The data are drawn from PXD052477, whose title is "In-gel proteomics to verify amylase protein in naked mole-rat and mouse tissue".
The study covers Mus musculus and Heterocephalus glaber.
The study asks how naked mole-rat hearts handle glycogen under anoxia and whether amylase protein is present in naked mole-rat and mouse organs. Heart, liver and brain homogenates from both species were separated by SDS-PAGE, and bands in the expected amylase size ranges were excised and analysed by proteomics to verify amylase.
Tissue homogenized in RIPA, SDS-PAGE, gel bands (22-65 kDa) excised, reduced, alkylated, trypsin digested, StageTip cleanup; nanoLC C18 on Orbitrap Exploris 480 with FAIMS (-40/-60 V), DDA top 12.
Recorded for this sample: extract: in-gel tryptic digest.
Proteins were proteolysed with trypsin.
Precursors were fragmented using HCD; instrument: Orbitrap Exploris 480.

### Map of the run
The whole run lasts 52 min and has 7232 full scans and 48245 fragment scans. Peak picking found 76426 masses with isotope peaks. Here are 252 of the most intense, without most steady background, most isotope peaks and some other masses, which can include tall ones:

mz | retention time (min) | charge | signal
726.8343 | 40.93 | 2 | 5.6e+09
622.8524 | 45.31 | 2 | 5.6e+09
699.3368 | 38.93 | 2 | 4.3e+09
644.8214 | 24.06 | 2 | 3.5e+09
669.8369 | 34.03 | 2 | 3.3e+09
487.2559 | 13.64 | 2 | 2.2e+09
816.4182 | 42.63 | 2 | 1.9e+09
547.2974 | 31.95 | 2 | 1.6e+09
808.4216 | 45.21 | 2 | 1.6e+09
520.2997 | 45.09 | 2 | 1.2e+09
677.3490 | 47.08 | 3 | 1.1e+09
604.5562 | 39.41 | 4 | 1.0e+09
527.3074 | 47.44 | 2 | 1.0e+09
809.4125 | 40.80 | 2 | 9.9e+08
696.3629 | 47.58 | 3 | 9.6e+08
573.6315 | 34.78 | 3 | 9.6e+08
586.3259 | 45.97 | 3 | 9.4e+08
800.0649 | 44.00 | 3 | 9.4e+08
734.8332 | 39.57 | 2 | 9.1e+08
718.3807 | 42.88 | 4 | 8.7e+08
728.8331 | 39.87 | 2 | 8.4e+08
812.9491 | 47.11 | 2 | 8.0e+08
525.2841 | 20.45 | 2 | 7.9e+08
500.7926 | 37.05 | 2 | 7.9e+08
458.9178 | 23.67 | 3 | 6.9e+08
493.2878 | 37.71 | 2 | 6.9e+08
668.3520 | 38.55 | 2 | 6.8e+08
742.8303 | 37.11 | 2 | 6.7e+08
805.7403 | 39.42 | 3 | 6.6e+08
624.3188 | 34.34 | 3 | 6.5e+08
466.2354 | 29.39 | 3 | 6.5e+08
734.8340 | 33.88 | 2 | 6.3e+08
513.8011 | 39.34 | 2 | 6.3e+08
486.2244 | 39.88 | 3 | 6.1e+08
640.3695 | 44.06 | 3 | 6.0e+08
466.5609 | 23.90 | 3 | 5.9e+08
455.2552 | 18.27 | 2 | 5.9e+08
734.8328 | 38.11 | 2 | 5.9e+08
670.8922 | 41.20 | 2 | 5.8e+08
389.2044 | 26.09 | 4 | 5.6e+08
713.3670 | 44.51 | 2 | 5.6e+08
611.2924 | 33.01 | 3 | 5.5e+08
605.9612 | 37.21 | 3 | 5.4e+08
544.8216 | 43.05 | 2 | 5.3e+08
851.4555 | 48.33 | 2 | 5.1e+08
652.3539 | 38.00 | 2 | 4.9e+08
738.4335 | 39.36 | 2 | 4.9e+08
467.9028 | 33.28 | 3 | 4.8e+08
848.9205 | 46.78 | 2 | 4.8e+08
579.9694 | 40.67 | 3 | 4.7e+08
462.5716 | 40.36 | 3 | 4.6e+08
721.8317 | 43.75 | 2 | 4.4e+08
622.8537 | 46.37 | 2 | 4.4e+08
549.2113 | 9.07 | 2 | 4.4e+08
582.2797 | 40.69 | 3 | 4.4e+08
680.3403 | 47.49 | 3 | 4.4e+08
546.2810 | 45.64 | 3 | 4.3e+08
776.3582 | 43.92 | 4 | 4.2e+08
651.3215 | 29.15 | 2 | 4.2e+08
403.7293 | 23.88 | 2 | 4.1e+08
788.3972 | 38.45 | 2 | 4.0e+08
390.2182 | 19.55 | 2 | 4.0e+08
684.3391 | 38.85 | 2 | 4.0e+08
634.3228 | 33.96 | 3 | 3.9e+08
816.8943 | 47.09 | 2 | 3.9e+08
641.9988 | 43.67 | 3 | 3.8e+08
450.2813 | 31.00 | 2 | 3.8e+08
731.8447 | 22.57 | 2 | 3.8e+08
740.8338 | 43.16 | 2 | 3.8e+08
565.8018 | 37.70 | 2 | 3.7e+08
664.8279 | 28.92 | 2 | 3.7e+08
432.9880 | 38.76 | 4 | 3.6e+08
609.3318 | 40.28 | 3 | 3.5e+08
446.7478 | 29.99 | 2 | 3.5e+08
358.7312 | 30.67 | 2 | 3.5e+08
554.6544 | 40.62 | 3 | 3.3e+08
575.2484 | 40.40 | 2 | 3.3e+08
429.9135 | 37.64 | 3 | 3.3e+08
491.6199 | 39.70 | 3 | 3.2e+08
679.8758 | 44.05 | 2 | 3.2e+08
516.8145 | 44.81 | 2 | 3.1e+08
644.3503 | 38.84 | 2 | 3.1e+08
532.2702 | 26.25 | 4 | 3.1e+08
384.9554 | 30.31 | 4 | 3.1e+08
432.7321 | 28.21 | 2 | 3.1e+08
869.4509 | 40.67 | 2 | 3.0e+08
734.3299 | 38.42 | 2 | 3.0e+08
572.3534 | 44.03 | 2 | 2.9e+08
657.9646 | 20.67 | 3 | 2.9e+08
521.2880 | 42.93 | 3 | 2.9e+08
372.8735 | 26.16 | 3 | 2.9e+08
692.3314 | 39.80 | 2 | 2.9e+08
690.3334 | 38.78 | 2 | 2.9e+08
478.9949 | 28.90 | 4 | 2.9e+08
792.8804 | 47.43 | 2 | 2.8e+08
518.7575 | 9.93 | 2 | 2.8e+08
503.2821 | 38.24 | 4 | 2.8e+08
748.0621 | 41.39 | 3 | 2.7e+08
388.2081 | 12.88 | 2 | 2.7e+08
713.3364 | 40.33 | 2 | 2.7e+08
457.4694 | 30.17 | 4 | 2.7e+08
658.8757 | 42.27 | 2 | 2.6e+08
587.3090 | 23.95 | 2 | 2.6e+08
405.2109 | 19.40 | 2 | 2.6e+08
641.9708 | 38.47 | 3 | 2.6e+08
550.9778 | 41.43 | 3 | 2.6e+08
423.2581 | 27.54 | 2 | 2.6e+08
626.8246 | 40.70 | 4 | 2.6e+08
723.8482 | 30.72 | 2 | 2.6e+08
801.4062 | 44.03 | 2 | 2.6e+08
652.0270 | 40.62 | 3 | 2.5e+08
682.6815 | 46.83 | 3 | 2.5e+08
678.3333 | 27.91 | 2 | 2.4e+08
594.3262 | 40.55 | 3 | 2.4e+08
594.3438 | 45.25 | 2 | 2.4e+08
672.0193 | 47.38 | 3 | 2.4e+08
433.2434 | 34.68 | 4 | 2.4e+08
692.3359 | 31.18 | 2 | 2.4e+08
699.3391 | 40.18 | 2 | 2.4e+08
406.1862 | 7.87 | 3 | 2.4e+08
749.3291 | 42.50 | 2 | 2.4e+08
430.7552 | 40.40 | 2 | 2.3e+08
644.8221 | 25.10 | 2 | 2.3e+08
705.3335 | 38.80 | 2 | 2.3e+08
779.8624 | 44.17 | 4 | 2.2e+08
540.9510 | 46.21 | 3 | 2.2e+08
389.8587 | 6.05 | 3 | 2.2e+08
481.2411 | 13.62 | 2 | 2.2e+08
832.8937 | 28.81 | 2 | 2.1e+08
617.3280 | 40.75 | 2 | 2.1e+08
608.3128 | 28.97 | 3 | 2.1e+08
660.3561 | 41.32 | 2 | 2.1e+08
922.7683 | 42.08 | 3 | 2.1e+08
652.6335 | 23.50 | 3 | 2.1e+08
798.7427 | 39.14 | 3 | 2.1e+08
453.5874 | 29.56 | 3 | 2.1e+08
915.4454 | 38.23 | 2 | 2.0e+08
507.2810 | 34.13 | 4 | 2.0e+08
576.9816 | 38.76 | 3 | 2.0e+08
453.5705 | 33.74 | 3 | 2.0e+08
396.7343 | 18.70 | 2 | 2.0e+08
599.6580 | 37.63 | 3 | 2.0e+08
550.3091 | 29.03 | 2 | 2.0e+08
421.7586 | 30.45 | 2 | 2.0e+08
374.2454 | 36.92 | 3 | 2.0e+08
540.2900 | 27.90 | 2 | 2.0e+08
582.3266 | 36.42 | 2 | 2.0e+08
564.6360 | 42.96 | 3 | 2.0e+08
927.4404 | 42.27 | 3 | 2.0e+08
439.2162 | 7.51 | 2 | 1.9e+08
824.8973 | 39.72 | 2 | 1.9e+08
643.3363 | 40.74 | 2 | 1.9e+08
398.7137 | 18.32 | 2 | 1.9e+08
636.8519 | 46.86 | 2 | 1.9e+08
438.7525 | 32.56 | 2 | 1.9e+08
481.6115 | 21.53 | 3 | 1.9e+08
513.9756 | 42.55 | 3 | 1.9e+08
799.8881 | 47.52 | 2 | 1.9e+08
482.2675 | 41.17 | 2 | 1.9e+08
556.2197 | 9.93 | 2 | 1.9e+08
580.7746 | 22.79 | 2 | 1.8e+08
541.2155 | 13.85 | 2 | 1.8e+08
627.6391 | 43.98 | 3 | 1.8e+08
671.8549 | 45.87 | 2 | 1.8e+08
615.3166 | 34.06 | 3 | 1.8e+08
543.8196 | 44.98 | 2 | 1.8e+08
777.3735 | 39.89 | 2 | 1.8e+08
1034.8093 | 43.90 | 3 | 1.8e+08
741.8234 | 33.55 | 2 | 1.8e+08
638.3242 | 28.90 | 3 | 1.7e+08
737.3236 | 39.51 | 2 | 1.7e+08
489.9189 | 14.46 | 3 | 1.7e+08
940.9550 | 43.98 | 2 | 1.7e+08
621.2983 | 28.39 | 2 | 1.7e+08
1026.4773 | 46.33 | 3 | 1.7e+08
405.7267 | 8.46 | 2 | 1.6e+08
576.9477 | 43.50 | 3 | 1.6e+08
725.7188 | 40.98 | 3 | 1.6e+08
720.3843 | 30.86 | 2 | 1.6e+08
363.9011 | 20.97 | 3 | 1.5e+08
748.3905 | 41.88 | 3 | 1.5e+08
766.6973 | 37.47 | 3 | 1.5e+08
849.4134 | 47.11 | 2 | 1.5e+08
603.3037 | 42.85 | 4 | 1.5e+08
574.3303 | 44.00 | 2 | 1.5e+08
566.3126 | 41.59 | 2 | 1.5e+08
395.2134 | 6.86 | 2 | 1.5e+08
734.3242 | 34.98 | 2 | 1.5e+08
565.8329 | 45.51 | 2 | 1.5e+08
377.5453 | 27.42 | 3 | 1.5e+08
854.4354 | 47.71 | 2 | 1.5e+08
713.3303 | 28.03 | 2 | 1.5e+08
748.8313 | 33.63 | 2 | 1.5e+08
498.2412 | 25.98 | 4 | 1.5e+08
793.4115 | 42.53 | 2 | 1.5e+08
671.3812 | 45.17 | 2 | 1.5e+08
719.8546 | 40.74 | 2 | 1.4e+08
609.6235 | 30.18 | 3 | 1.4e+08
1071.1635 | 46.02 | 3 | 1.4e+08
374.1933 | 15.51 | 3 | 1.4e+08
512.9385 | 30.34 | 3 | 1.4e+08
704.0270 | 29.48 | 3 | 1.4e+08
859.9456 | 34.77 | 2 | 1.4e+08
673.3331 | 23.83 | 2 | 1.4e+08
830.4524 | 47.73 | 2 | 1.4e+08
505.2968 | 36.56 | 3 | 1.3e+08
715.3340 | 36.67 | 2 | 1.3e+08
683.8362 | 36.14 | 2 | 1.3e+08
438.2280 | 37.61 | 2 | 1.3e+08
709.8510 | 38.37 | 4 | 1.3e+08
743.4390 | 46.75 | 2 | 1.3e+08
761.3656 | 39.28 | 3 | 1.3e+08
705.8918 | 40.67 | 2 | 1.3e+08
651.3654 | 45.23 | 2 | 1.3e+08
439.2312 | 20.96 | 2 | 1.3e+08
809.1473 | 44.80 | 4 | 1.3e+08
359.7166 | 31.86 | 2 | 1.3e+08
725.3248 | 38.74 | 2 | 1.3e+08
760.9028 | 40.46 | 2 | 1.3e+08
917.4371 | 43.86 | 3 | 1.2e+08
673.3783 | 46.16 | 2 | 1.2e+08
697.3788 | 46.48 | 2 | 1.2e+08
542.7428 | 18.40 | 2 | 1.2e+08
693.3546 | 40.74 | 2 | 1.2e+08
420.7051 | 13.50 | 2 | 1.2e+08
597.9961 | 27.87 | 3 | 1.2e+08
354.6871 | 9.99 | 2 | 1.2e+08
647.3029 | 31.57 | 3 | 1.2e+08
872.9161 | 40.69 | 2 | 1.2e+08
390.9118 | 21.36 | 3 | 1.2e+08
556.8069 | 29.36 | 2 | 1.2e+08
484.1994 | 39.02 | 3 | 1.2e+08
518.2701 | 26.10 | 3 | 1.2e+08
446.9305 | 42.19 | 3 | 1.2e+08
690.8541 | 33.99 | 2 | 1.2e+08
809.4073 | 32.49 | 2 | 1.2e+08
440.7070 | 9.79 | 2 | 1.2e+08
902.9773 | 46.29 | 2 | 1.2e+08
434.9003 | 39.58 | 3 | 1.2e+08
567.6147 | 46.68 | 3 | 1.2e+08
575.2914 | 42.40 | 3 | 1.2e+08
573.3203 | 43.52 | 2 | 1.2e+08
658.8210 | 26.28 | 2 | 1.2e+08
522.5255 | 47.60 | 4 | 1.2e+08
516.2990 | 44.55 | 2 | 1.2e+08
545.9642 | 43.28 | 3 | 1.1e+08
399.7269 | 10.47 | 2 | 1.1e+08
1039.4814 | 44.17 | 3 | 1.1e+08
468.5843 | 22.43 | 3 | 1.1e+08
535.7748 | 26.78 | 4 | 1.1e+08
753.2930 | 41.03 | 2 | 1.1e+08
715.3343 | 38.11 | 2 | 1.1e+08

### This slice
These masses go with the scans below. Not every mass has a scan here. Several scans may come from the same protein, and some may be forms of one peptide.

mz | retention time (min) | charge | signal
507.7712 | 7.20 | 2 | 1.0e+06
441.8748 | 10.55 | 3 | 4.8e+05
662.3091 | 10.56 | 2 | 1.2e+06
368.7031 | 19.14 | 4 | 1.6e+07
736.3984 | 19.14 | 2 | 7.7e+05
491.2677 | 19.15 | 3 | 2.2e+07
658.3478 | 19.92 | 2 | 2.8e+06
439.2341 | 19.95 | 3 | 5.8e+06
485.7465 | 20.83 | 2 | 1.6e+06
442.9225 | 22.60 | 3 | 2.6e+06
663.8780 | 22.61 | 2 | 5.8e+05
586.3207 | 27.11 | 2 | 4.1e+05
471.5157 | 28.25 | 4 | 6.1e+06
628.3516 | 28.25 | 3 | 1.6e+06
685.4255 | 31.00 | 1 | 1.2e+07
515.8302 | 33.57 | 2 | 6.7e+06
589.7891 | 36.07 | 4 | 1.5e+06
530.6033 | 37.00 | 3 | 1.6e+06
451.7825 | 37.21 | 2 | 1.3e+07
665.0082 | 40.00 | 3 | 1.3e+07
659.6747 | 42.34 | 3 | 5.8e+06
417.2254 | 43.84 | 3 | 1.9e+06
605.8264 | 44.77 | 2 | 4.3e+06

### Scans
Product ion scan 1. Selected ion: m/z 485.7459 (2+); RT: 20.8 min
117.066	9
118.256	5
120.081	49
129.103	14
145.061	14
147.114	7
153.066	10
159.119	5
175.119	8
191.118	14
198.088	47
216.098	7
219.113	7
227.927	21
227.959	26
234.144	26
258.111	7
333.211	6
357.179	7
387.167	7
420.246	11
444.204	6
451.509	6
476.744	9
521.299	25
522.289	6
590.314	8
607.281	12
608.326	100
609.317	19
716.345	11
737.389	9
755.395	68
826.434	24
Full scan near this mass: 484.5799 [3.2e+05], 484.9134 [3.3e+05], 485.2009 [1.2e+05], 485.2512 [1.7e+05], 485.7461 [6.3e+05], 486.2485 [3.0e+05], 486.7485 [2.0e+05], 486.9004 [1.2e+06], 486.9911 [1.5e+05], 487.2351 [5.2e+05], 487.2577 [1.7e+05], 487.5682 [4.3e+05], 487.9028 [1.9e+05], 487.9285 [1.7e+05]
Assigned peaks:
m/z 117.066: a2
m/z 120.081: imm(F)
m/z 129.103: y1-H2O
m/z 145.061: b2
m/z 147.114: y1
m/z 191.118: int. AF-CO
m/z 198.088: b3-H2O
m/z 216.098: b3
m/z 219.113: int. AF
m/z 234.144: y2
m/z 333.211: y3
m/z 420.246: y4
m/z 476.744: precursor-H2O^2
m/z 521.299: y5
m/z 590.314: y6-H2O
m/z 608.326: y6
m/z 737.389: y7-H2O
m/z 755.395: y7
m/z 826.434: y8
Putative IDs:
#1 GSAFSTSVSK	99%
From: Phenylalanine--tRNA ligase alpha subunit (Farsa, A0AAX6QFI4, Heterocephalus glaber)

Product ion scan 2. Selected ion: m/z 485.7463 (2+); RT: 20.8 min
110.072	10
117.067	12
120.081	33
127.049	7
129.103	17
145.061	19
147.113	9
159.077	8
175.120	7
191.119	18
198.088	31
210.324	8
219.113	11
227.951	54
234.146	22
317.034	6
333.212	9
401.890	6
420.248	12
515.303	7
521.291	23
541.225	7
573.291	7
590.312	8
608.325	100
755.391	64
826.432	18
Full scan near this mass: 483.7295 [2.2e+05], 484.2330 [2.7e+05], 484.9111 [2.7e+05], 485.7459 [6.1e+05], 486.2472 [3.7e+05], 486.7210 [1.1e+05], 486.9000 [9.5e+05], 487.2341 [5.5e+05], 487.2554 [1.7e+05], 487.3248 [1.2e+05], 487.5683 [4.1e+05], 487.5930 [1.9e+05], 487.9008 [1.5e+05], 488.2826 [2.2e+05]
Same precursor as scan 1 and at about the same time. Recurring here: scan 1's y1, y2, y3, y4, y5, y6, y7 and y8.
Assigned peaks:
m/z 117.067: a2
m/z 120.081: imm(F)
m/z 127.049: b2-H2O
m/z 129.103: y1-H2O
m/z 145.061: b2
m/z 147.113: y1
m/z 159.077: int. SA
m/z 191.119: int. AF-CO
m/z 198.088: b3-H2O
m/z 219.113: int. AF
m/z 234.146: y2
m/z 333.212: y3
m/z 420.248: y4
m/z 521.291: y5
m/z 590.312: y6-H2O
m/z 608.325: y6
m/z 755.391: y7
m/z 826.432: y8
Putative IDs:
#1 GSAFSTSVSK	99%
From: Phenylalanine--tRNA ligase alpha subunit (Farsa, A0AAX6QFI4, Heterocephalus glaber)

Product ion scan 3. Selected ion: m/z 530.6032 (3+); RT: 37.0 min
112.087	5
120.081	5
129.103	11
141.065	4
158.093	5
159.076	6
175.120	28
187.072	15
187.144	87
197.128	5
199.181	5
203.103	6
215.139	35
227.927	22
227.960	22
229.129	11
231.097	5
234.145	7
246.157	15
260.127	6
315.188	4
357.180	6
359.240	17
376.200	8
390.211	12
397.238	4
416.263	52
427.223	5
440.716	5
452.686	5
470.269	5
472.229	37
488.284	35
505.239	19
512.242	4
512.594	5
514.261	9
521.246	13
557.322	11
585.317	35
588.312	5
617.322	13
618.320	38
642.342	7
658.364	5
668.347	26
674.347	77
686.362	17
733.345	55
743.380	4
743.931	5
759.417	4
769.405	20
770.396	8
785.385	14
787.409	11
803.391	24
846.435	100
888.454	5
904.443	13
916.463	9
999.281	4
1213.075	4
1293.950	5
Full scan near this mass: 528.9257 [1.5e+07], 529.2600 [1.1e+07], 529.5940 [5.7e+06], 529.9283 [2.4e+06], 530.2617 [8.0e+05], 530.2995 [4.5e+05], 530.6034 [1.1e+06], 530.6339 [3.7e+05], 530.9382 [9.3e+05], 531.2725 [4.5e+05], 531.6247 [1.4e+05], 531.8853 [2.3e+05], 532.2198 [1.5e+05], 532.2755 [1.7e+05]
Assigned peaks:
m/z 112.087: imm(R-NH3)
m/z 158.093: y1-NH3
m/z 175.120: y1
m/z 229.129: y2-NH3
m/z 246.157: y2
m/z 315.188: a2
m/z 359.240: y3
m/z 470.269: y4-H2O
m/z 472.229: b3
m/z 488.284: y4
m/z 557.322: a4
m/z 585.317: b4
m/z 617.322: y5
m/z 658.364: a5
m/z 668.347: b5-H2O
m/z 674.347: y6
m/z 686.362: b5
m/z 759.417: a6
m/z 769.405: b6-H2O
m/z 770.396: b6-NH3
m/z 785.385: y7-H2O
m/z 787.409: b6
m/z 803.391: y7
m/z 888.454: a7
m/z 904.443: y8
m/z 916.463: b7
Putative IDs:
#1 RWELTTEGEEIAR	99%
From: Phenylalanine--tRNA ligase alpha subunit (Farsa, A0AAX6QFI4, Heterocephalus glaber)

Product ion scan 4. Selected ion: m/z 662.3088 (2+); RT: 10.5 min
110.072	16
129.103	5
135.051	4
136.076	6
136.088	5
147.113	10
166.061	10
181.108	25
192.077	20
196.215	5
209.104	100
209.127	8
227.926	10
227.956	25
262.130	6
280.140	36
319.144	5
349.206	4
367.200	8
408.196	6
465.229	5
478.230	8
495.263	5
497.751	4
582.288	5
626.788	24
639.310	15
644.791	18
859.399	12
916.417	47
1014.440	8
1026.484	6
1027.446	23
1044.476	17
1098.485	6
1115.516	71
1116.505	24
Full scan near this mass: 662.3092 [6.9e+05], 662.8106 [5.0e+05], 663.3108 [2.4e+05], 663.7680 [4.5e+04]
Assigned peaks:
m/z 110.072: imm(H)
m/z 129.103: y1-H2O
m/z 136.076: imm(Y)
m/z 147.113: y1
m/z 181.108: a2
m/z 209.104: b2
m/z 262.130: b3-H2O
m/z 280.140: b3
m/z 367.200: y3
m/z 408.196: b4
m/z 465.229: b5
m/z 478.230: y4-NH3
m/z 495.263: y4
m/z 582.288: y5
m/z 626.788: y12^2
m/z 639.310: y6
m/z 859.399: y8
m/z 916.417: y9
m/z 1014.440: b11
m/z 1026.484: y10-H2O
m/z 1027.446: y10-NH3
m/z 1044.476: y10
m/z 1098.485: y11-NH3
m/z 1115.516: y11
Putative IDs:
#1 AHAQGGYGSQGYK	99%
From: Phenylalanine--tRNA ligase alpha subunit (Farsa, A0AAX6QFI4, Heterocephalus glaber)

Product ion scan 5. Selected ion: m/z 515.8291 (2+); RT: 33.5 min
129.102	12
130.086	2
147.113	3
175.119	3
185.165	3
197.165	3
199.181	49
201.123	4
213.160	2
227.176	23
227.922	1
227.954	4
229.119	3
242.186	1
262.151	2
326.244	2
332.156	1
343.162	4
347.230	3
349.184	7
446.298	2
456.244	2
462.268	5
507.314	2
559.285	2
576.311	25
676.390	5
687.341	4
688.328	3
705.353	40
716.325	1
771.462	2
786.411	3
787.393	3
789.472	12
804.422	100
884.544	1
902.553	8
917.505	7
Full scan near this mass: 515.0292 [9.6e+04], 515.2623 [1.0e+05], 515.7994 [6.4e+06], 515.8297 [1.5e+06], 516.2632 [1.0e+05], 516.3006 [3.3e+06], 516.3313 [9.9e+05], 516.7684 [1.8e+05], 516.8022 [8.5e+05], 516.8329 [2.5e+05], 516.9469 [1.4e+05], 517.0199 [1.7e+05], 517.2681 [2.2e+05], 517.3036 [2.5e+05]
Assigned peaks:
m/z 129.102: y1-H2O
m/z 130.086: y1-NH3
m/z 147.113: y1
m/z 242.186: b2
m/z 347.230: y3
m/z 446.298: y4
m/z 507.314: precursor-NH3^2
m/z 676.390: y6
m/z 771.462: b7
m/z 789.472: y7
m/z 884.544: b8
m/z 902.553: y8
Putative IDs:
#1 KLLTEVSLK	90%
From: Phenylalanine--tRNA ligase alpha subunit (Farsa, A0AAX6QFI4, Heterocephalus glaber)
Probable second peptide in the scan: LIVENLSSR (2+), giving y1 175.119, b2 227.176, y2 262.151, b3 326.244, y3 349.184, y4 462.268, y5 576.311, y6 705.353, y7 804.422, y8 917.505

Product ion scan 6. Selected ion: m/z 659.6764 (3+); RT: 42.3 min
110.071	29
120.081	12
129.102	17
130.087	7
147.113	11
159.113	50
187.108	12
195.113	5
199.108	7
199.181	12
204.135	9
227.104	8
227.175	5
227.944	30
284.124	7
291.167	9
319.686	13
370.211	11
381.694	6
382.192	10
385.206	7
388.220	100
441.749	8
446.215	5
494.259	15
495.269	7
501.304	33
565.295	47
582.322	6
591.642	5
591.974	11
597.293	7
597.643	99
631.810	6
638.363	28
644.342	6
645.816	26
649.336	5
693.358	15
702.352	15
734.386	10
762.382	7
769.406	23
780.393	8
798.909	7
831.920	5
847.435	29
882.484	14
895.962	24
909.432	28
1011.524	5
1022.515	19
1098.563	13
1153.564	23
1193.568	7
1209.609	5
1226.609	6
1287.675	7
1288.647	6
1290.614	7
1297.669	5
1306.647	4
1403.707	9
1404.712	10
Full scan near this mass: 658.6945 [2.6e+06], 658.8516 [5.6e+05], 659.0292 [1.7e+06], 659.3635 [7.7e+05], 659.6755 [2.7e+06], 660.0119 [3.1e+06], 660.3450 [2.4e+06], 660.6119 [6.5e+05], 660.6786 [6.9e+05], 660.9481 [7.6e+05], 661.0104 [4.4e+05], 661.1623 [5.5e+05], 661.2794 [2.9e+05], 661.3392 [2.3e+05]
Assigned peaks:
m/z 110.071: imm(H)
m/z 129.102: y1-H2O
m/z 130.087: y1-NH3
m/z 147.113: y1
m/z 159.113: a2
m/z 187.108: b2
m/z 195.113: int. PP
m/z 199.108: int. PE-CO
m/z 204.135: y2
m/z 227.104: int. PE
m/z 284.124: int. PEG
m/z 291.167: y3
m/z 319.686: y6^2
m/z 370.211: y4-H2O
m/z 382.192: int. LMH
m/z 385.206: y7^2
m/z 388.220: y4
m/z 441.749: y8^2
m/z 494.259: int. PPEGL
m/z 501.304: y5
m/z 565.295: y16^3
m/z 597.643: y17^3
m/z 638.363: y6
m/z 649.336: y12^2
m/z 734.386: y14^2
m/z 769.406: y7
m/z 798.909: y15^2
m/z 847.435: y16^2
m/z 882.484: y8
m/z 895.962: y17^2
m/z 1011.524: y9
m/z 1098.563: y10
m/z 1297.669: y12
Putative IDs:
#1 SVPPEGLAQSELMHLPSGK	99%
From: Phenylalanine--tRNA ligase alpha subunit (Farsa, A0AAX6QFI4, Heterocephalus glaber)

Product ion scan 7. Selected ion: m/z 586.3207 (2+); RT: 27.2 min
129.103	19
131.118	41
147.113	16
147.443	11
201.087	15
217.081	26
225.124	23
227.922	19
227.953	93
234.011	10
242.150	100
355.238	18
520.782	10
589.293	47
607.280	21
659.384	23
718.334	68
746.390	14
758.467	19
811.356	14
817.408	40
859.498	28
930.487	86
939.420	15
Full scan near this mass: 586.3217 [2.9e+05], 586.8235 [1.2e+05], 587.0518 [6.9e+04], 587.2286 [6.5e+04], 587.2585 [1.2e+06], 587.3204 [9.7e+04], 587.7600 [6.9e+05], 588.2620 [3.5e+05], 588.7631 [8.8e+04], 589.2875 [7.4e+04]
Assigned peaks:
m/z 129.103: y1-H2O
m/z 147.113: y1
m/z 201.087: int. AE
m/z 225.124: b2-NH3
m/z 242.150: b2
m/z 355.238: b3
m/z 520.782: y10-H2O^2
m/z 589.293: y6
m/z 718.334: y7
m/z 817.408: y8
m/z 930.487: y9
Putative IDs:
#1 LQLVQ[Deamidated]GGQAEK	99%
From: Phenylalanine--tRNA ligase alpha subunit (Farsa, A0AAX6QFI4, Heterocephalus glaber)

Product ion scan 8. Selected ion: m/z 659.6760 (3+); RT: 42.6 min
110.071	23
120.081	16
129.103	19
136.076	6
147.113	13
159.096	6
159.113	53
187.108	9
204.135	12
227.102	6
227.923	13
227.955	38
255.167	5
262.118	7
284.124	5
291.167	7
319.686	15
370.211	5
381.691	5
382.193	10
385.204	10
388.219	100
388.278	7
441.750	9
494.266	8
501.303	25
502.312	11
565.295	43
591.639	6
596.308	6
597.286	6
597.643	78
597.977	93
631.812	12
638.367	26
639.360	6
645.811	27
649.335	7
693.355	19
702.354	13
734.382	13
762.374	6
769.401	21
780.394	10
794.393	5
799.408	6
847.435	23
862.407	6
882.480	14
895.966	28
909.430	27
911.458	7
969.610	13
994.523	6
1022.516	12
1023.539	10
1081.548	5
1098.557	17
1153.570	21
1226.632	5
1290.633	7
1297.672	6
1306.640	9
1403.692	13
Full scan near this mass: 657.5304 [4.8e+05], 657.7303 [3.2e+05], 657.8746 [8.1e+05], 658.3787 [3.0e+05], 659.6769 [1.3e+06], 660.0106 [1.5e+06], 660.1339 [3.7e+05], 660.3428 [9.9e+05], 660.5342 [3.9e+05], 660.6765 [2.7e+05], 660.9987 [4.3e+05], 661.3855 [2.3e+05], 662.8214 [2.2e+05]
Same precursor as scan 6 and at about the same time. Recurring here: scan 6's y10, y12, y12^2, y14^2, y16^2, y16^3, y17^2 and y17^3.
Assigned peaks:
m/z 110.071: imm(H)
m/z 129.103: y1-H2O
m/z 147.113: y1
m/z 159.113: a2
m/z 187.108: b2
m/z 204.135: y2
m/z 227.102: int. PE
m/z 284.124: int. PEG
m/z 291.167: y3
m/z 319.686: y6^2
m/z 370.211: y4-H2O
m/z 382.193: int. LMH
m/z 385.204: y7^2
m/z 388.219: y4
m/z 441.750: y8^2
m/z 494.266: int. PPEGL
m/z 501.303: y5
m/z 565.295: y16^3
m/z 596.308: int. PEGLAQ
m/z 597.643: y17^3
m/z 597.977: y17^3 M+1
m/z 638.367: y6
m/z 649.335: y12^2
m/z 734.382: y14^2
m/z 769.401: y7
m/z 847.435: y16^2
m/z 882.480: y8
m/z 895.966: y17^2
m/z 1081.548: y10-NH3
m/z 1098.557: y10
m/z 1226.632: y11
m/z 1297.672: y12
Putative IDs:
#1 SVPPEGLAQSELMHLPSGK	99%
From: Phenylalanine--tRNA ligase alpha subunit (Farsa, A0AAX6QFI4, Heterocephalus glaber)

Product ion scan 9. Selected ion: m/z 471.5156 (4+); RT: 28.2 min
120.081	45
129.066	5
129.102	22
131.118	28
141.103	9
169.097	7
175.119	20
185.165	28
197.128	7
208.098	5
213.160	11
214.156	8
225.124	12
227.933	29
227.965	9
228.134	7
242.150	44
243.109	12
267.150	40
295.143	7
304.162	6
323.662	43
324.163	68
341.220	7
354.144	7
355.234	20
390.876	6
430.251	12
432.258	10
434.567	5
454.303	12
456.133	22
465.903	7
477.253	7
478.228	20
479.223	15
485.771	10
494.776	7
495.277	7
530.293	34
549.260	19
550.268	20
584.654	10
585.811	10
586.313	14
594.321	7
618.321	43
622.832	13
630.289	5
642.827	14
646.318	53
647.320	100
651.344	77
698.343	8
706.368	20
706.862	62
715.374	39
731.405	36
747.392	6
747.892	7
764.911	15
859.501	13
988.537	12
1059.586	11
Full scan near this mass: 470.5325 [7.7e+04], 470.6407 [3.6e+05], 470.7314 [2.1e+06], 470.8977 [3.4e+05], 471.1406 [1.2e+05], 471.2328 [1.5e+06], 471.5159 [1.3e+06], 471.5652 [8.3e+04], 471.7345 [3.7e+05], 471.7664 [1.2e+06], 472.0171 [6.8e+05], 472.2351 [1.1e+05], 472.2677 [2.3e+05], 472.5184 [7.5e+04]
Assigned peaks:
m/z 175.119: y1
m/z 185.165: int. LV-CO
m/z 213.160: int. LV
m/z 214.156: a2
m/z 225.124: b2-NH3
m/z 228.134: int. VQ
m/z 242.150: b2
m/z 243.109: int. QGG
m/z 304.162: y2
m/z 341.220: int. QLV
m/z 355.234: b3
m/z 430.251: y7^2
m/z 432.258: y3
m/z 434.567: y12^3
m/z 454.303: b4
m/z 477.253: y13^3
m/z 485.771: y8-H2O^2
m/z 494.776: y8^2
m/z 495.277: y8^2 M+1
m/z 530.293: y9^2
m/z 585.811: y10-NH3^2
m/z 586.313: y10-NH3^2 M+1
m/z 594.321: y10^2
m/z 618.321: y5
m/z 622.832: y11^2
m/z 642.827: y12-NH3^2
m/z 651.344: y12^2
m/z 706.368: y13-H2O^2
m/z 706.862: y13-NH3^2
m/z 715.374: y13^2
m/z 731.405: y6
m/z 764.911: y14^2
m/z 859.501: y7
m/z 988.537: y8
m/z 1059.586: y9
Putative IDs:
#1 LQLVQGGQAEKLGEKER	99%
From: Phenylalanine--tRNA ligase alpha subunit (Farsa, A0AAX6QFI4, Heterocephalus glaber)
Probable second peptide in the scan: FFPASTDR (2+), giving b2 295.143, y4 478.228, y5 549.260, b5 550.268, y6 646.318

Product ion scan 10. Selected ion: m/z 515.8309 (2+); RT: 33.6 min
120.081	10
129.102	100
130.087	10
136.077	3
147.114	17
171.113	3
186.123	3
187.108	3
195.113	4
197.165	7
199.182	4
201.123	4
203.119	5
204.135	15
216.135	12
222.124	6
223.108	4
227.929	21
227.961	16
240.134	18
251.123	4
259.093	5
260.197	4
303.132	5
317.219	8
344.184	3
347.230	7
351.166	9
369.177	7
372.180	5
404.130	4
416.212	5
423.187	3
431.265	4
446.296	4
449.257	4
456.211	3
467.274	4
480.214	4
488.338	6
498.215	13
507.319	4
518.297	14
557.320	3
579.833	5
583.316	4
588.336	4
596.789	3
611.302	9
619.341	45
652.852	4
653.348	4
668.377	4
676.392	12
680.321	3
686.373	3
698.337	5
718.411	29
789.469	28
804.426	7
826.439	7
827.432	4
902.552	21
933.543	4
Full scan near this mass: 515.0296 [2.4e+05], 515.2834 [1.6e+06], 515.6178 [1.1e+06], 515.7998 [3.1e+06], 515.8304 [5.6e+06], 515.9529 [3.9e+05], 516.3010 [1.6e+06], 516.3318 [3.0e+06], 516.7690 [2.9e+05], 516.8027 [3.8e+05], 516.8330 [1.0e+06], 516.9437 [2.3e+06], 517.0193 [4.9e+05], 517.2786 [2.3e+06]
Same precursor as scan 5 and at about the same time. Recurring here: that scan's y1, y3, y4, y6, y7 and y8.
Assigned peaks:
m/z 129.102: y1-H2O
m/z 130.087: y1-NH3
m/z 147.114: y1
m/z 260.197: y2
m/z 347.230: y3
m/z 446.296: y4
m/z 507.319: precursor-NH3^2
m/z 557.320: y5-H2O
m/z 676.392: y6
m/z 789.469: y7
m/z 902.552: y8
Putative IDs:
#1 KLLTEVSLK	99%
From: Phenylalanine--tRNA ligase alpha subunit (Farsa, A0AAX6QFI4, Heterocephalus glaber)

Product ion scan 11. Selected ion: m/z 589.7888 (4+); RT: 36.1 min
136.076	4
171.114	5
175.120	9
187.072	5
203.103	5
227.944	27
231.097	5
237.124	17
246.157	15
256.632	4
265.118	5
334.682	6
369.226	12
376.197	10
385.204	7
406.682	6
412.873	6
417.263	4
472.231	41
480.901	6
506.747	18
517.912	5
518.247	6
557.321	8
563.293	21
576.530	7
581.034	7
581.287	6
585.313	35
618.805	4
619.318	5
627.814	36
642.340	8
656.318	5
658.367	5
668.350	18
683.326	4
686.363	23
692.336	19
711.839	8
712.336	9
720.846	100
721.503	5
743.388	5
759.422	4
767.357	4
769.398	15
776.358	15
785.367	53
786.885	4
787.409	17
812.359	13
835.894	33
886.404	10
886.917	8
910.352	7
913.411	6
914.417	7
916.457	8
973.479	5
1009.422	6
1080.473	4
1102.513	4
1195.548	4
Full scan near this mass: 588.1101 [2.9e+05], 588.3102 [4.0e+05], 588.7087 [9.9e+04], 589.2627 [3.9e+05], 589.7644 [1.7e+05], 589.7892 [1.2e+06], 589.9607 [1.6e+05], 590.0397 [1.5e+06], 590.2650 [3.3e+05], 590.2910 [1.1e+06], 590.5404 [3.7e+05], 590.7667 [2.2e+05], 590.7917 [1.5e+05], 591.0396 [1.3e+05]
Relative to scan 3, the neutral mass is about 766.34 Da heavier. Recurring here: scan 3's b3, b4, b5, b6, b7, y1 and y2.
Assigned peaks:
m/z 175.120: y1
m/z 187.072: int. EG
m/z 203.103: int. TT
m/z 231.097: int. TE
m/z 246.157: y2
m/z 256.632: y4^2
m/z 334.682: b5-H2O^2
m/z 385.204: b6-H2O^2
m/z 472.231: b3
m/z 480.901: y13^3
m/z 506.747: y9^2
m/z 557.321: a4
m/z 563.293: y10^2
m/z 581.287: y5-H2O
m/z 585.313: b4
m/z 618.805: y11-H2O^2
m/z 627.814: y11^2
m/z 656.318: y6
m/z 658.367: a5
m/z 668.350: b5-H2O
m/z 683.326: y12-H2O^2
m/z 686.363: b5
m/z 692.336: y12^2
m/z 711.839: y13-H2O^2
m/z 712.336: y13-NH3^2
m/z 720.846: y13^2
m/z 767.357: y7-H2O
m/z 769.398: b6-H2O
m/z 776.358: y14-H2O^2
m/z 785.367: y7
m/z 787.409: b6
m/z 835.894: y15^2
m/z 886.404: y16^2
m/z 914.417: b16-NH3^2
m/z 916.457: b7
m/z 973.479: b8
m/z 1102.513: b9
Putative IDs:
#1 RWELTTEGEEIAREGSHEAR	99%
From: Phenylalanine--tRNA ligase alpha subunit (Farsa, A0AAX6QFI4, Heterocephalus glaber)

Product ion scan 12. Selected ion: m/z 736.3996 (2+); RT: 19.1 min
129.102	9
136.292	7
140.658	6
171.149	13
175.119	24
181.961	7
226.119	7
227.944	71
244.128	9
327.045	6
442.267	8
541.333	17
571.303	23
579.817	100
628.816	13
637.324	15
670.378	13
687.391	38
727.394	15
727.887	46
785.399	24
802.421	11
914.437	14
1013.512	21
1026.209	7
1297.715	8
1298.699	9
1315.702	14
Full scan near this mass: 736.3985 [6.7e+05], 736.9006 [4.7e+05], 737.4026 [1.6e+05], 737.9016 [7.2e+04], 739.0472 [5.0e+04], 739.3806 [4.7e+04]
Assigned peaks:
m/z 171.149: a2
m/z 175.119: y1
m/z 244.128: int. DK
m/z 442.267: b4
m/z 541.333: b5
m/z 571.303: y9-NH3^2
m/z 579.817: y9^2
m/z 628.816: y10-NH3^2
m/z 637.324: y10^2
m/z 670.378: b6
m/z 687.391: y5
m/z 727.394: precursor-H2O^2
m/z 727.887: precursor-NH3^2
m/z 785.399: b7
m/z 802.421: y6
m/z 914.437: b8
m/z 1013.512: b9
Putative IDs:
#1 VVDKVEDEVQRR	99%
From: Phenylalanine--tRNA ligase alpha subunit (Farsa, A0AAX6QFI4, Heterocephalus glaber)

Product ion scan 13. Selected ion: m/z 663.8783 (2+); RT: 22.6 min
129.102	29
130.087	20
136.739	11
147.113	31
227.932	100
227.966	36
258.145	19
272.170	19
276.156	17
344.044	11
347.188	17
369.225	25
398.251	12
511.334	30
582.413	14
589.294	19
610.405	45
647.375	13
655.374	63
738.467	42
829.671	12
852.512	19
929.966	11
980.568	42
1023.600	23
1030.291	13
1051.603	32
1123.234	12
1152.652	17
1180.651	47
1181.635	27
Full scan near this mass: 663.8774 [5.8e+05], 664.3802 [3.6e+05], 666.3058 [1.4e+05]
Assigned peaks:
m/z 129.102: y1-H2O
m/z 130.087: y1-NH3
m/z 147.113: y1
m/z 258.145: y2-H2O
m/z 276.156: y2
m/z 347.188: y3
m/z 398.251: b3
m/z 511.334: b4
m/z 582.413: a5
m/z 589.294: y6
m/z 610.405: b5
m/z 655.374: precursor-NH3^2
m/z 738.467: b6
m/z 852.512: b8
m/z 980.568: b9
m/z 1051.603: b10
m/z 1152.652: y11-H2O
m/z 1180.651: b11
Putative IDs:
#1 RLQLVQGGQAEK	99%
From: Phenylalanine--tRNA ligase alpha subunit (Farsa, A0AAX6QFI4, Heterocephalus glaber)

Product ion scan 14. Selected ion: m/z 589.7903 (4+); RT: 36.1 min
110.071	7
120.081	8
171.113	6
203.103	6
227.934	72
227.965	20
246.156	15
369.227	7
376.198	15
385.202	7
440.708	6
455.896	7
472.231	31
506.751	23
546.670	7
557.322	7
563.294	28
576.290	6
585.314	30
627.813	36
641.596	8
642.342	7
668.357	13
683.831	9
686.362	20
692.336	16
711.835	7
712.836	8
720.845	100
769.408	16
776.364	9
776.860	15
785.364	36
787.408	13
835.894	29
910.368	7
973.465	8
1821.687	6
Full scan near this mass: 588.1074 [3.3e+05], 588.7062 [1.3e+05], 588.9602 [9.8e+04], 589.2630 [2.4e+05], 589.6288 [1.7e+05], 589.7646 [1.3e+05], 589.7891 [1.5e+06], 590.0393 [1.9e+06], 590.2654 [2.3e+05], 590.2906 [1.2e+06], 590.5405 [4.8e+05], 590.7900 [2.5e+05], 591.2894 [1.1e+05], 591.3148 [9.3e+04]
The same precursor as scan 11 and at about the same time. Recurring here: that scan's y2, y7, y9^2, y10^2, y11^2, y12^2, y13^2 and y15^2.
Assigned peaks:
m/z 110.071: imm(H)
m/z 203.103: int. TT
m/z 246.156: y2
m/z 385.202: b6-H2O^2
m/z 472.231: b3
m/z 506.751: y9^2
m/z 557.322: a4
m/z 563.294: y10^2
m/z 585.314: b4
m/z 627.813: y11^2
m/z 668.357: b5-H2O
m/z 683.831: y12-NH3^2
m/z 686.362: b5
m/z 692.336: y12^2
m/z 711.835: y13-H2O^2
m/z 720.845: y13^2
m/z 769.408: b6-H2O
m/z 776.364: y14-H2O^2
m/z 776.860: y14-NH3^2
m/z 785.364: y7
m/z 787.408: b6
m/z 835.894: y15^2
m/z 973.465: b8
Putative IDs:
#1 RWELTTEGEEIAREGSHEAR	99%
From: Phenylalanine--tRNA ligase alpha subunit (Farsa, A0AAX6QFI4, Heterocephalus glaber)

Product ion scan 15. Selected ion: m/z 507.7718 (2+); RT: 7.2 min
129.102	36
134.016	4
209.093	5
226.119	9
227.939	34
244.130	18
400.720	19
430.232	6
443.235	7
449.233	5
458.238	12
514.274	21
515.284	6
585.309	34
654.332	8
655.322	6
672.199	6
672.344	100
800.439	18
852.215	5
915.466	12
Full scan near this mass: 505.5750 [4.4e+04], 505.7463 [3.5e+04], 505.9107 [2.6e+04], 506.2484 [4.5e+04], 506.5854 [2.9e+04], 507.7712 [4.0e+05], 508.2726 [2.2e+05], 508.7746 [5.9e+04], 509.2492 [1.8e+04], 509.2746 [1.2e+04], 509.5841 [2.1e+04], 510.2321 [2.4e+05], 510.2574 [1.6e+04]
Assigned peaks:
m/z 244.130: int. DK
m/z 400.720: y8^2
m/z 430.232: b4
m/z 443.235: y4
m/z 449.233: y9-H2O^2
m/z 458.238: y9^2
m/z 514.274: y5
m/z 585.309: y6
m/z 654.332: y7-H2O
m/z 655.322: y7-NH3
m/z 672.344: y7
m/z 800.439: y8
m/z 915.466: y9
Putative IDs:
#1 VDKSAANGPR	99%
From: Phenylalanine--tRNA ligase alpha subunit (Farsa, A0AAX6QFI4, Heterocephalus glaber)

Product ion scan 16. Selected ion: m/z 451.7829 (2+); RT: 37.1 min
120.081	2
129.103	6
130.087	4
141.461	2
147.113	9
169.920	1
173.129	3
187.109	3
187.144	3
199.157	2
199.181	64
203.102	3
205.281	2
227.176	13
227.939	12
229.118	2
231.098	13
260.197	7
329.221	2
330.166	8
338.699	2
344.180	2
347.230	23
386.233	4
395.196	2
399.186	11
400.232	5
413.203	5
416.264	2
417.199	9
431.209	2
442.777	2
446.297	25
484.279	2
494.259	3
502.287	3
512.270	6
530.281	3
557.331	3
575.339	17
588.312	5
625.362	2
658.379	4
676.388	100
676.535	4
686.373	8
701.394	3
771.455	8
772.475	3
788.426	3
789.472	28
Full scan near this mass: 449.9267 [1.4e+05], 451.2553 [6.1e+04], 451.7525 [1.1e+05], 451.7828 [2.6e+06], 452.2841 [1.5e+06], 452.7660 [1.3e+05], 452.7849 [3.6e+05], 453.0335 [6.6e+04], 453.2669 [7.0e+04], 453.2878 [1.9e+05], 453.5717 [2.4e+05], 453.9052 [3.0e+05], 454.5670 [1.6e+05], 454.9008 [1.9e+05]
Compared with scan 5, the neutral mass is about 128.09 Da lighter. Shared peaks include that scan's y1, y3, y4, y6 and y7.
Assigned peaks:
m/z 129.103: y1-H2O
m/z 130.087: y1-NH3
m/z 147.113: y1
m/z 187.109: int. VS
m/z 199.181: a2
m/z 203.102: int. TE-CO
m/z 227.176: b2
m/z 229.118: int. EV
m/z 231.098: int. TE
m/z 260.197: y2
m/z 329.221: y3-H2O
m/z 330.166: int. TEV
m/z 338.699: y6^2
m/z 344.180: int. LTE
m/z 347.230: y3
m/z 386.233: y7-H2O^2
m/z 417.199: int. TEVS
m/z 442.777: precursor-H2O^2
m/z 446.297: y4
m/z 557.331: y5-H2O
m/z 575.339: y5
m/z 625.362: b6-H2O
m/z 658.379: y6-H2O
m/z 676.388: y6
m/z 771.455: y7-H2O
m/z 789.472: y7
Putative IDs:
#1 LLTEVSLK	99%
From: Phenylalanine--tRNA ligase alpha subunit (Farsa, A0AAX6QFI4, Heterocephalus glaber)

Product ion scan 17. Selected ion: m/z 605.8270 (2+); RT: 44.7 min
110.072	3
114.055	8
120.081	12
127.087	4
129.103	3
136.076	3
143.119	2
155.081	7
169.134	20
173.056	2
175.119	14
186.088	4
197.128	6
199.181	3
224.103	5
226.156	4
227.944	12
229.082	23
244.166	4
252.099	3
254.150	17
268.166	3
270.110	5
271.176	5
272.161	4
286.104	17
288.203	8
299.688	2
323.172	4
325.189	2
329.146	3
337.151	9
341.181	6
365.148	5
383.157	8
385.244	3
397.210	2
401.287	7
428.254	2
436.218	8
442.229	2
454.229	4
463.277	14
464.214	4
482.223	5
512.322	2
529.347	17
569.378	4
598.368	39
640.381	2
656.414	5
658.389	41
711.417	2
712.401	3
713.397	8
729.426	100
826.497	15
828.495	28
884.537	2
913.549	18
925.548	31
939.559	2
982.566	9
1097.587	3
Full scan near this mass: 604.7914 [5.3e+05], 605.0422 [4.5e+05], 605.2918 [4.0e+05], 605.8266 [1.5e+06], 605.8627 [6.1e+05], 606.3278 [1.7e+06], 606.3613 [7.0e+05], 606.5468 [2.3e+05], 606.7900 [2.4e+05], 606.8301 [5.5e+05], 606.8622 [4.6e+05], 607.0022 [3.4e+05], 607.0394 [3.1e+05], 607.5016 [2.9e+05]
Assigned peaks:
m/z 114.055: b1
m/z 127.087: int. GP-CO
m/z 155.081: int. GP
m/z 169.134: int. PV-CO
m/z 173.056: int. DG
m/z 175.119: y1
m/z 197.128: int. PV
m/z 229.082: b2
m/z 254.150: int. GPV
m/z 268.166: int. PVA
m/z 270.110: int. DGP
m/z 271.176: y2-NH3
m/z 286.104: b3
m/z 288.203: y2
m/z 325.189: int. GPVA
m/z 329.146: int. AEQ
m/z 365.148: b4-H2O
m/z 383.157: b4
m/z 397.210: int. PVAE
m/z 401.287: y3
m/z 442.229: int. AEQL
m/z 454.229: a5
m/z 463.277: y8^2
m/z 464.214: b5-H2O
m/z 482.223: b5
m/z 512.322: y4-NH3
m/z 529.347: y4
m/z 640.381: y5-H2O
m/z 658.389: y5
m/z 711.417: y6-H2O
m/z 712.401: y6-NH3
m/z 729.426: y6
m/z 828.495: y7
m/z 925.548: y8
m/z 982.566: y9
m/z 1097.587: y10
Putative IDs:
#1 [Acetyl]-ADGPVAEQLLR	99%
From: Phenylalanine--tRNA ligase alpha subunit (Farsa, A0AAX6QFI4, Heterocephalus glaber)

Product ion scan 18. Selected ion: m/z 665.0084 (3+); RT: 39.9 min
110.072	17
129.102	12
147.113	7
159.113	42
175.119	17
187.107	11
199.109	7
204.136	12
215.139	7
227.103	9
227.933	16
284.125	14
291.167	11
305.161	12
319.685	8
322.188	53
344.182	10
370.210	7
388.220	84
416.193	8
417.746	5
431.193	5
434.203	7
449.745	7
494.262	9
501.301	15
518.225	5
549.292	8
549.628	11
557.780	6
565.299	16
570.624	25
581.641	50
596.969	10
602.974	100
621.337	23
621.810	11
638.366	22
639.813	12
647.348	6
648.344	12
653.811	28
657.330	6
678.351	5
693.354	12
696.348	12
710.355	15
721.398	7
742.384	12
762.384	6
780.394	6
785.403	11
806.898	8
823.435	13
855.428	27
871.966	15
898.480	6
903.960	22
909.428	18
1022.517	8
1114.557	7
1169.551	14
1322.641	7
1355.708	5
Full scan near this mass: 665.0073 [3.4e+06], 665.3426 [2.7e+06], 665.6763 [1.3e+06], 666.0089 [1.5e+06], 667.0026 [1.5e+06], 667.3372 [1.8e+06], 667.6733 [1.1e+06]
Against scan 6, the neutral mass is about 16.00 Da heavier. Shared peaks include that scan's b2, y1, y2, y3, y4, y5, y6 and y6^2. Shifted by that mass, divided by the ion's charge: that scan's y7 to 785.403, y8 to 898.480, y8^2 to 449.745, y10 to 1114.557, y12^2 to 657.330.
Assigned peaks:
m/z 110.072: imm(H)
m/z 129.102: y1-H2O
m/z 147.113: y1
m/z 159.113: a2
m/z 187.107: b2
m/z 204.136: y2
m/z 284.125: int. PEG
m/z 291.167: y3
m/z 319.685: y6^2
m/z 370.210: y4-H2O
m/z 388.220: y4
m/z 417.746: y8-CH4SO^2
m/z 449.745: y8^2
m/z 494.262: int. PPEGL
m/z 501.301: y5
m/z 557.780: y10^2
m/z 565.299: int. PPEGLA
m/z 570.624: y16^3
m/z 602.974: y17^3
m/z 621.337: y6-NH3
m/z 621.810: y11^2
m/z 638.366: y6
m/z 657.330: y12^2
m/z 721.398: y7-CH4SO
m/z 742.384: y14^2
m/z 785.403: y7
m/z 806.898: y15^2
m/z 823.435: y16-CH4SO^2
m/z 855.428: y16^2
m/z 898.480: y8
m/z 903.960: y17^2
m/z 1114.557: y10
Putative IDs:
#1 SVPPEGLAQSELM[Oxidation]HLPSGK	99%
From: Phenylalanine--tRNA ligase alpha subunit (Farsa, A0AAX6QFI4, Heterocephalus glaber)

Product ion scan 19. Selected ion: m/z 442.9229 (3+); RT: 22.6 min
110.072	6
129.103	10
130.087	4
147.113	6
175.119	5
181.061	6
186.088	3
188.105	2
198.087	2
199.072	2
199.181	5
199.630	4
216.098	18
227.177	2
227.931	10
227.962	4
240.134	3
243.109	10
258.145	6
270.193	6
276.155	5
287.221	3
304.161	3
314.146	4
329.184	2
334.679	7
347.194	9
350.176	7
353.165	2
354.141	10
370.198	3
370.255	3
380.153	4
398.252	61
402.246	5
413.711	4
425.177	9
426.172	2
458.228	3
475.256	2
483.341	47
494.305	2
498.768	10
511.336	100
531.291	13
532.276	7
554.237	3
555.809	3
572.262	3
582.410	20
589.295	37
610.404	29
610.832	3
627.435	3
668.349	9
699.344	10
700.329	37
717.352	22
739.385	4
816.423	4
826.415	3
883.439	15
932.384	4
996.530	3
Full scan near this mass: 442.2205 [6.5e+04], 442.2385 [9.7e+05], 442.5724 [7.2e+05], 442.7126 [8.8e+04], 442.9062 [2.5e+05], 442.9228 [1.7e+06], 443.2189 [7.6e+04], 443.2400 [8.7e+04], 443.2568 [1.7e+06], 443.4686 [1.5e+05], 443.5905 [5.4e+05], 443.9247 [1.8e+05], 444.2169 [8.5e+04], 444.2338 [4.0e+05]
Same neutral mass as scan 13, at another charge and at about the same time. Shared peaks include scan 13's b3, b4, b5, y1, y2, y3 and y6.
Assigned peaks:
m/z 129.103: y1-H2O
m/z 130.087: y1-NH3
m/z 147.113: y1
m/z 186.088: int. QG
m/z 199.630: b3^2
m/z 243.109: int. QGG
m/z 258.145: y2-H2O
m/z 270.193: b2
m/z 276.155: y2
m/z 314.146: int. GGQA
m/z 329.184: y3-H2O
m/z 347.194: y3
m/z 350.176: y7-H2O^2
m/z 370.255: a3
m/z 398.252: b3
m/z 458.228: y4-NH3
m/z 475.256: y4
m/z 483.341: a4
m/z 494.305: b4-NH3
m/z 511.336: b4
m/z 532.276: y5
m/z 572.262: y6-NH3
m/z 582.410: a5
m/z 589.295: y6
m/z 610.404: b5
m/z 699.344: y7-H2O
m/z 700.329: y7-NH3
m/z 717.352: y7
m/z 816.423: y8
Putative IDs:
#1 RLQLVQGGQAEK	99%
From: Phenylalanine--tRNA ligase alpha subunit (Farsa, A0AAX6QFI4, Heterocephalus glaber)
Probable second peptide in the scan: SQLLGSAHEVQR (3+), giving y1 175.119, b2 216.098, y3 402.246, y4 531.291, y5 668.349, y6 739.385, y7 826.415, y8 883.439, y9 996.530

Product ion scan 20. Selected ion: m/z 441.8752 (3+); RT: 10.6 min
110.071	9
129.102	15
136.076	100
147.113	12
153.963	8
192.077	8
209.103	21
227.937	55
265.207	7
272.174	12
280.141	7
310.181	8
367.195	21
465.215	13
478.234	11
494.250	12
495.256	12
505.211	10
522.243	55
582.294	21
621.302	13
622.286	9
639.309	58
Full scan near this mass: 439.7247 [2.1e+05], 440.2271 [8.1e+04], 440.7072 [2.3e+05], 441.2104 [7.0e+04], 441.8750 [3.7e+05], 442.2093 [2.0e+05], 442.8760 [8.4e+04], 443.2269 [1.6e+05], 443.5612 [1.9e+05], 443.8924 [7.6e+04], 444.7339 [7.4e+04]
Same neutral mass as scan 4, in a different charge state and at about the same time. Recurring here: scan 4's b2, b3, y1, y3, y4, y5 and y6.
Assigned peaks:
m/z 110.071: imm(H)
m/z 129.102: y1-H2O
m/z 136.076: imm(Y)
m/z 147.113: y1
m/z 209.103: b2
m/z 280.141: b3
m/z 367.195: y3
m/z 465.215: b5
m/z 478.234: y4-NH3
m/z 494.250: a6
m/z 495.256: y4
m/z 505.211: b6-NH3
m/z 522.243: b6
m/z 582.294: y5
m/z 621.302: y6-H2O
m/z 622.286: y6-NH3
m/z 639.309: y6
Putative IDs:
#1 AHAQGGYGSQGYK	99%
From: Phenylalanine--tRNA ligase alpha subunit (Farsa, A0AAX6QFI4, Heterocephalus glaber)

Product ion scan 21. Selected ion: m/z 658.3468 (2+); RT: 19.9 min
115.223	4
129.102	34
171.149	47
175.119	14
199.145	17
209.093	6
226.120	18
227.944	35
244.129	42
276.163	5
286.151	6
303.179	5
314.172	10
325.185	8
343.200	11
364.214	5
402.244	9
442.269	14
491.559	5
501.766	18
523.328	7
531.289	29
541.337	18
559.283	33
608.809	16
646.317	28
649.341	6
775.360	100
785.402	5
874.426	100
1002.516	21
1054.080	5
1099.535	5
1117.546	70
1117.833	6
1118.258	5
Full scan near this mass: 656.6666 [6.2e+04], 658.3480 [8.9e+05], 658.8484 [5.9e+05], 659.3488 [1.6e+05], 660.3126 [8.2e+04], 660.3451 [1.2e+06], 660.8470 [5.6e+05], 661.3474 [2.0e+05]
Relative to scan 12, the neutral mass is about 156.11 Da lighter. Recurring here: scan 12's b4, b5, b7 and y1. Shifted by that mass, divided by the ion's charge: scan 12's y5 to 531.289 (y4 here), y6 to 646.317 (y5 here), y9^2 to 501.766 (y8^2 here), y10^2 to 559.283 (y9^2 here).
Assigned peaks:
m/z 171.149: a2
m/z 175.119: y1
m/z 199.145: b2
m/z 244.129: int. DK
m/z 286.151: y2-NH3
m/z 303.179: y2
m/z 314.172: b3
m/z 343.200: int. VDK
m/z 402.244: y3
m/z 442.269: b4
m/z 501.766: y8^2
m/z 523.328: b5-H2O
m/z 531.289: y4
m/z 541.337: b5
m/z 559.283: y9^2
m/z 608.809: y10^2
m/z 646.317: y5
m/z 649.341: precursor-H2O^2
m/z 775.360: y6
m/z 785.402: b7
m/z 874.426: y7
m/z 1002.516: y8
m/z 1099.535: y9-H2O
m/z 1117.546: y9
Putative IDs:
#1 VVDKVEDEVQR	99%
From: Phenylalanine--tRNA ligase alpha subunit (Farsa, A0AAX6QFI4, Heterocephalus glaber)

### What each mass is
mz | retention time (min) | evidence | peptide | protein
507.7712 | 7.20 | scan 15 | VDKSAANGPR | Farsa
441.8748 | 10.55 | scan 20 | AHAQGGYGSQGYK | Farsa
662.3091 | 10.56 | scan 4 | AHAQGGYGSQGYK | Farsa
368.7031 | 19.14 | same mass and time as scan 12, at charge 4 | VVDKVEDEVQRR | Farsa
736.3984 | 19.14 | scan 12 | VVDKVEDEVQRR | Farsa
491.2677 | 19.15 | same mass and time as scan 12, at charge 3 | VVDKVEDEVQRR | Farsa
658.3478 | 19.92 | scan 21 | VVDKVEDEVQR | Farsa
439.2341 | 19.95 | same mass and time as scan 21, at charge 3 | VVDKVEDEVQR | Farsa
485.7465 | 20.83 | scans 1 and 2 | GSAFSTSVSK | Farsa
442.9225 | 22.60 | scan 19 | RLQLVQGGQAEK | Farsa
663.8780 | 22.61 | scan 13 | RLQLVQGGQAEK | Farsa
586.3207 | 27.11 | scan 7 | LQLVQ[Deamidated]GGQAEK | Farsa
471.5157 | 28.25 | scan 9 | LQLVQGGQAEKLGEKER | Farsa
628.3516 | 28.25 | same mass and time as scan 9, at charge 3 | LQLVQGGQAEKLGEKER | Farsa
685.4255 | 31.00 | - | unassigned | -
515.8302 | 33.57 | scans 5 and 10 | KLLTEVSLK | Farsa
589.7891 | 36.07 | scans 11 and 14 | RWELTTEGEEIAREGSHEAR | Farsa
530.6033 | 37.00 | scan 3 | RWELTTEGEEIAR | Farsa
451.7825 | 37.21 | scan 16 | LLTEVSLK | Farsa
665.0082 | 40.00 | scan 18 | SVPPEGLAQSELM[Oxidation]HLPSGK | Farsa
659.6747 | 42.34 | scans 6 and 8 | SVPPEGLAQSELMHLPSGK | Farsa
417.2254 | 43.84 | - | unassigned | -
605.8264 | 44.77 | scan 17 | [Acetyl]-ADGPVAEQLLR | Farsa

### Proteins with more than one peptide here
- Scans 1, 2, 3, 4, 5, 6, 7, 8, 9, 10, 11, 12, 13, 14, 15, 16, 17, 18, 19, 20 and 21: 14 peptides of Phenylalanine--tRNA ligase alpha subunit (Farsa, A0AAX6QFI4, Heterocephalus glaber). These scans cover residues 2-12, 60-79, 83-101, 115-124, 128-156, 163-171, 178-187 and 299-311 of its 504 residues.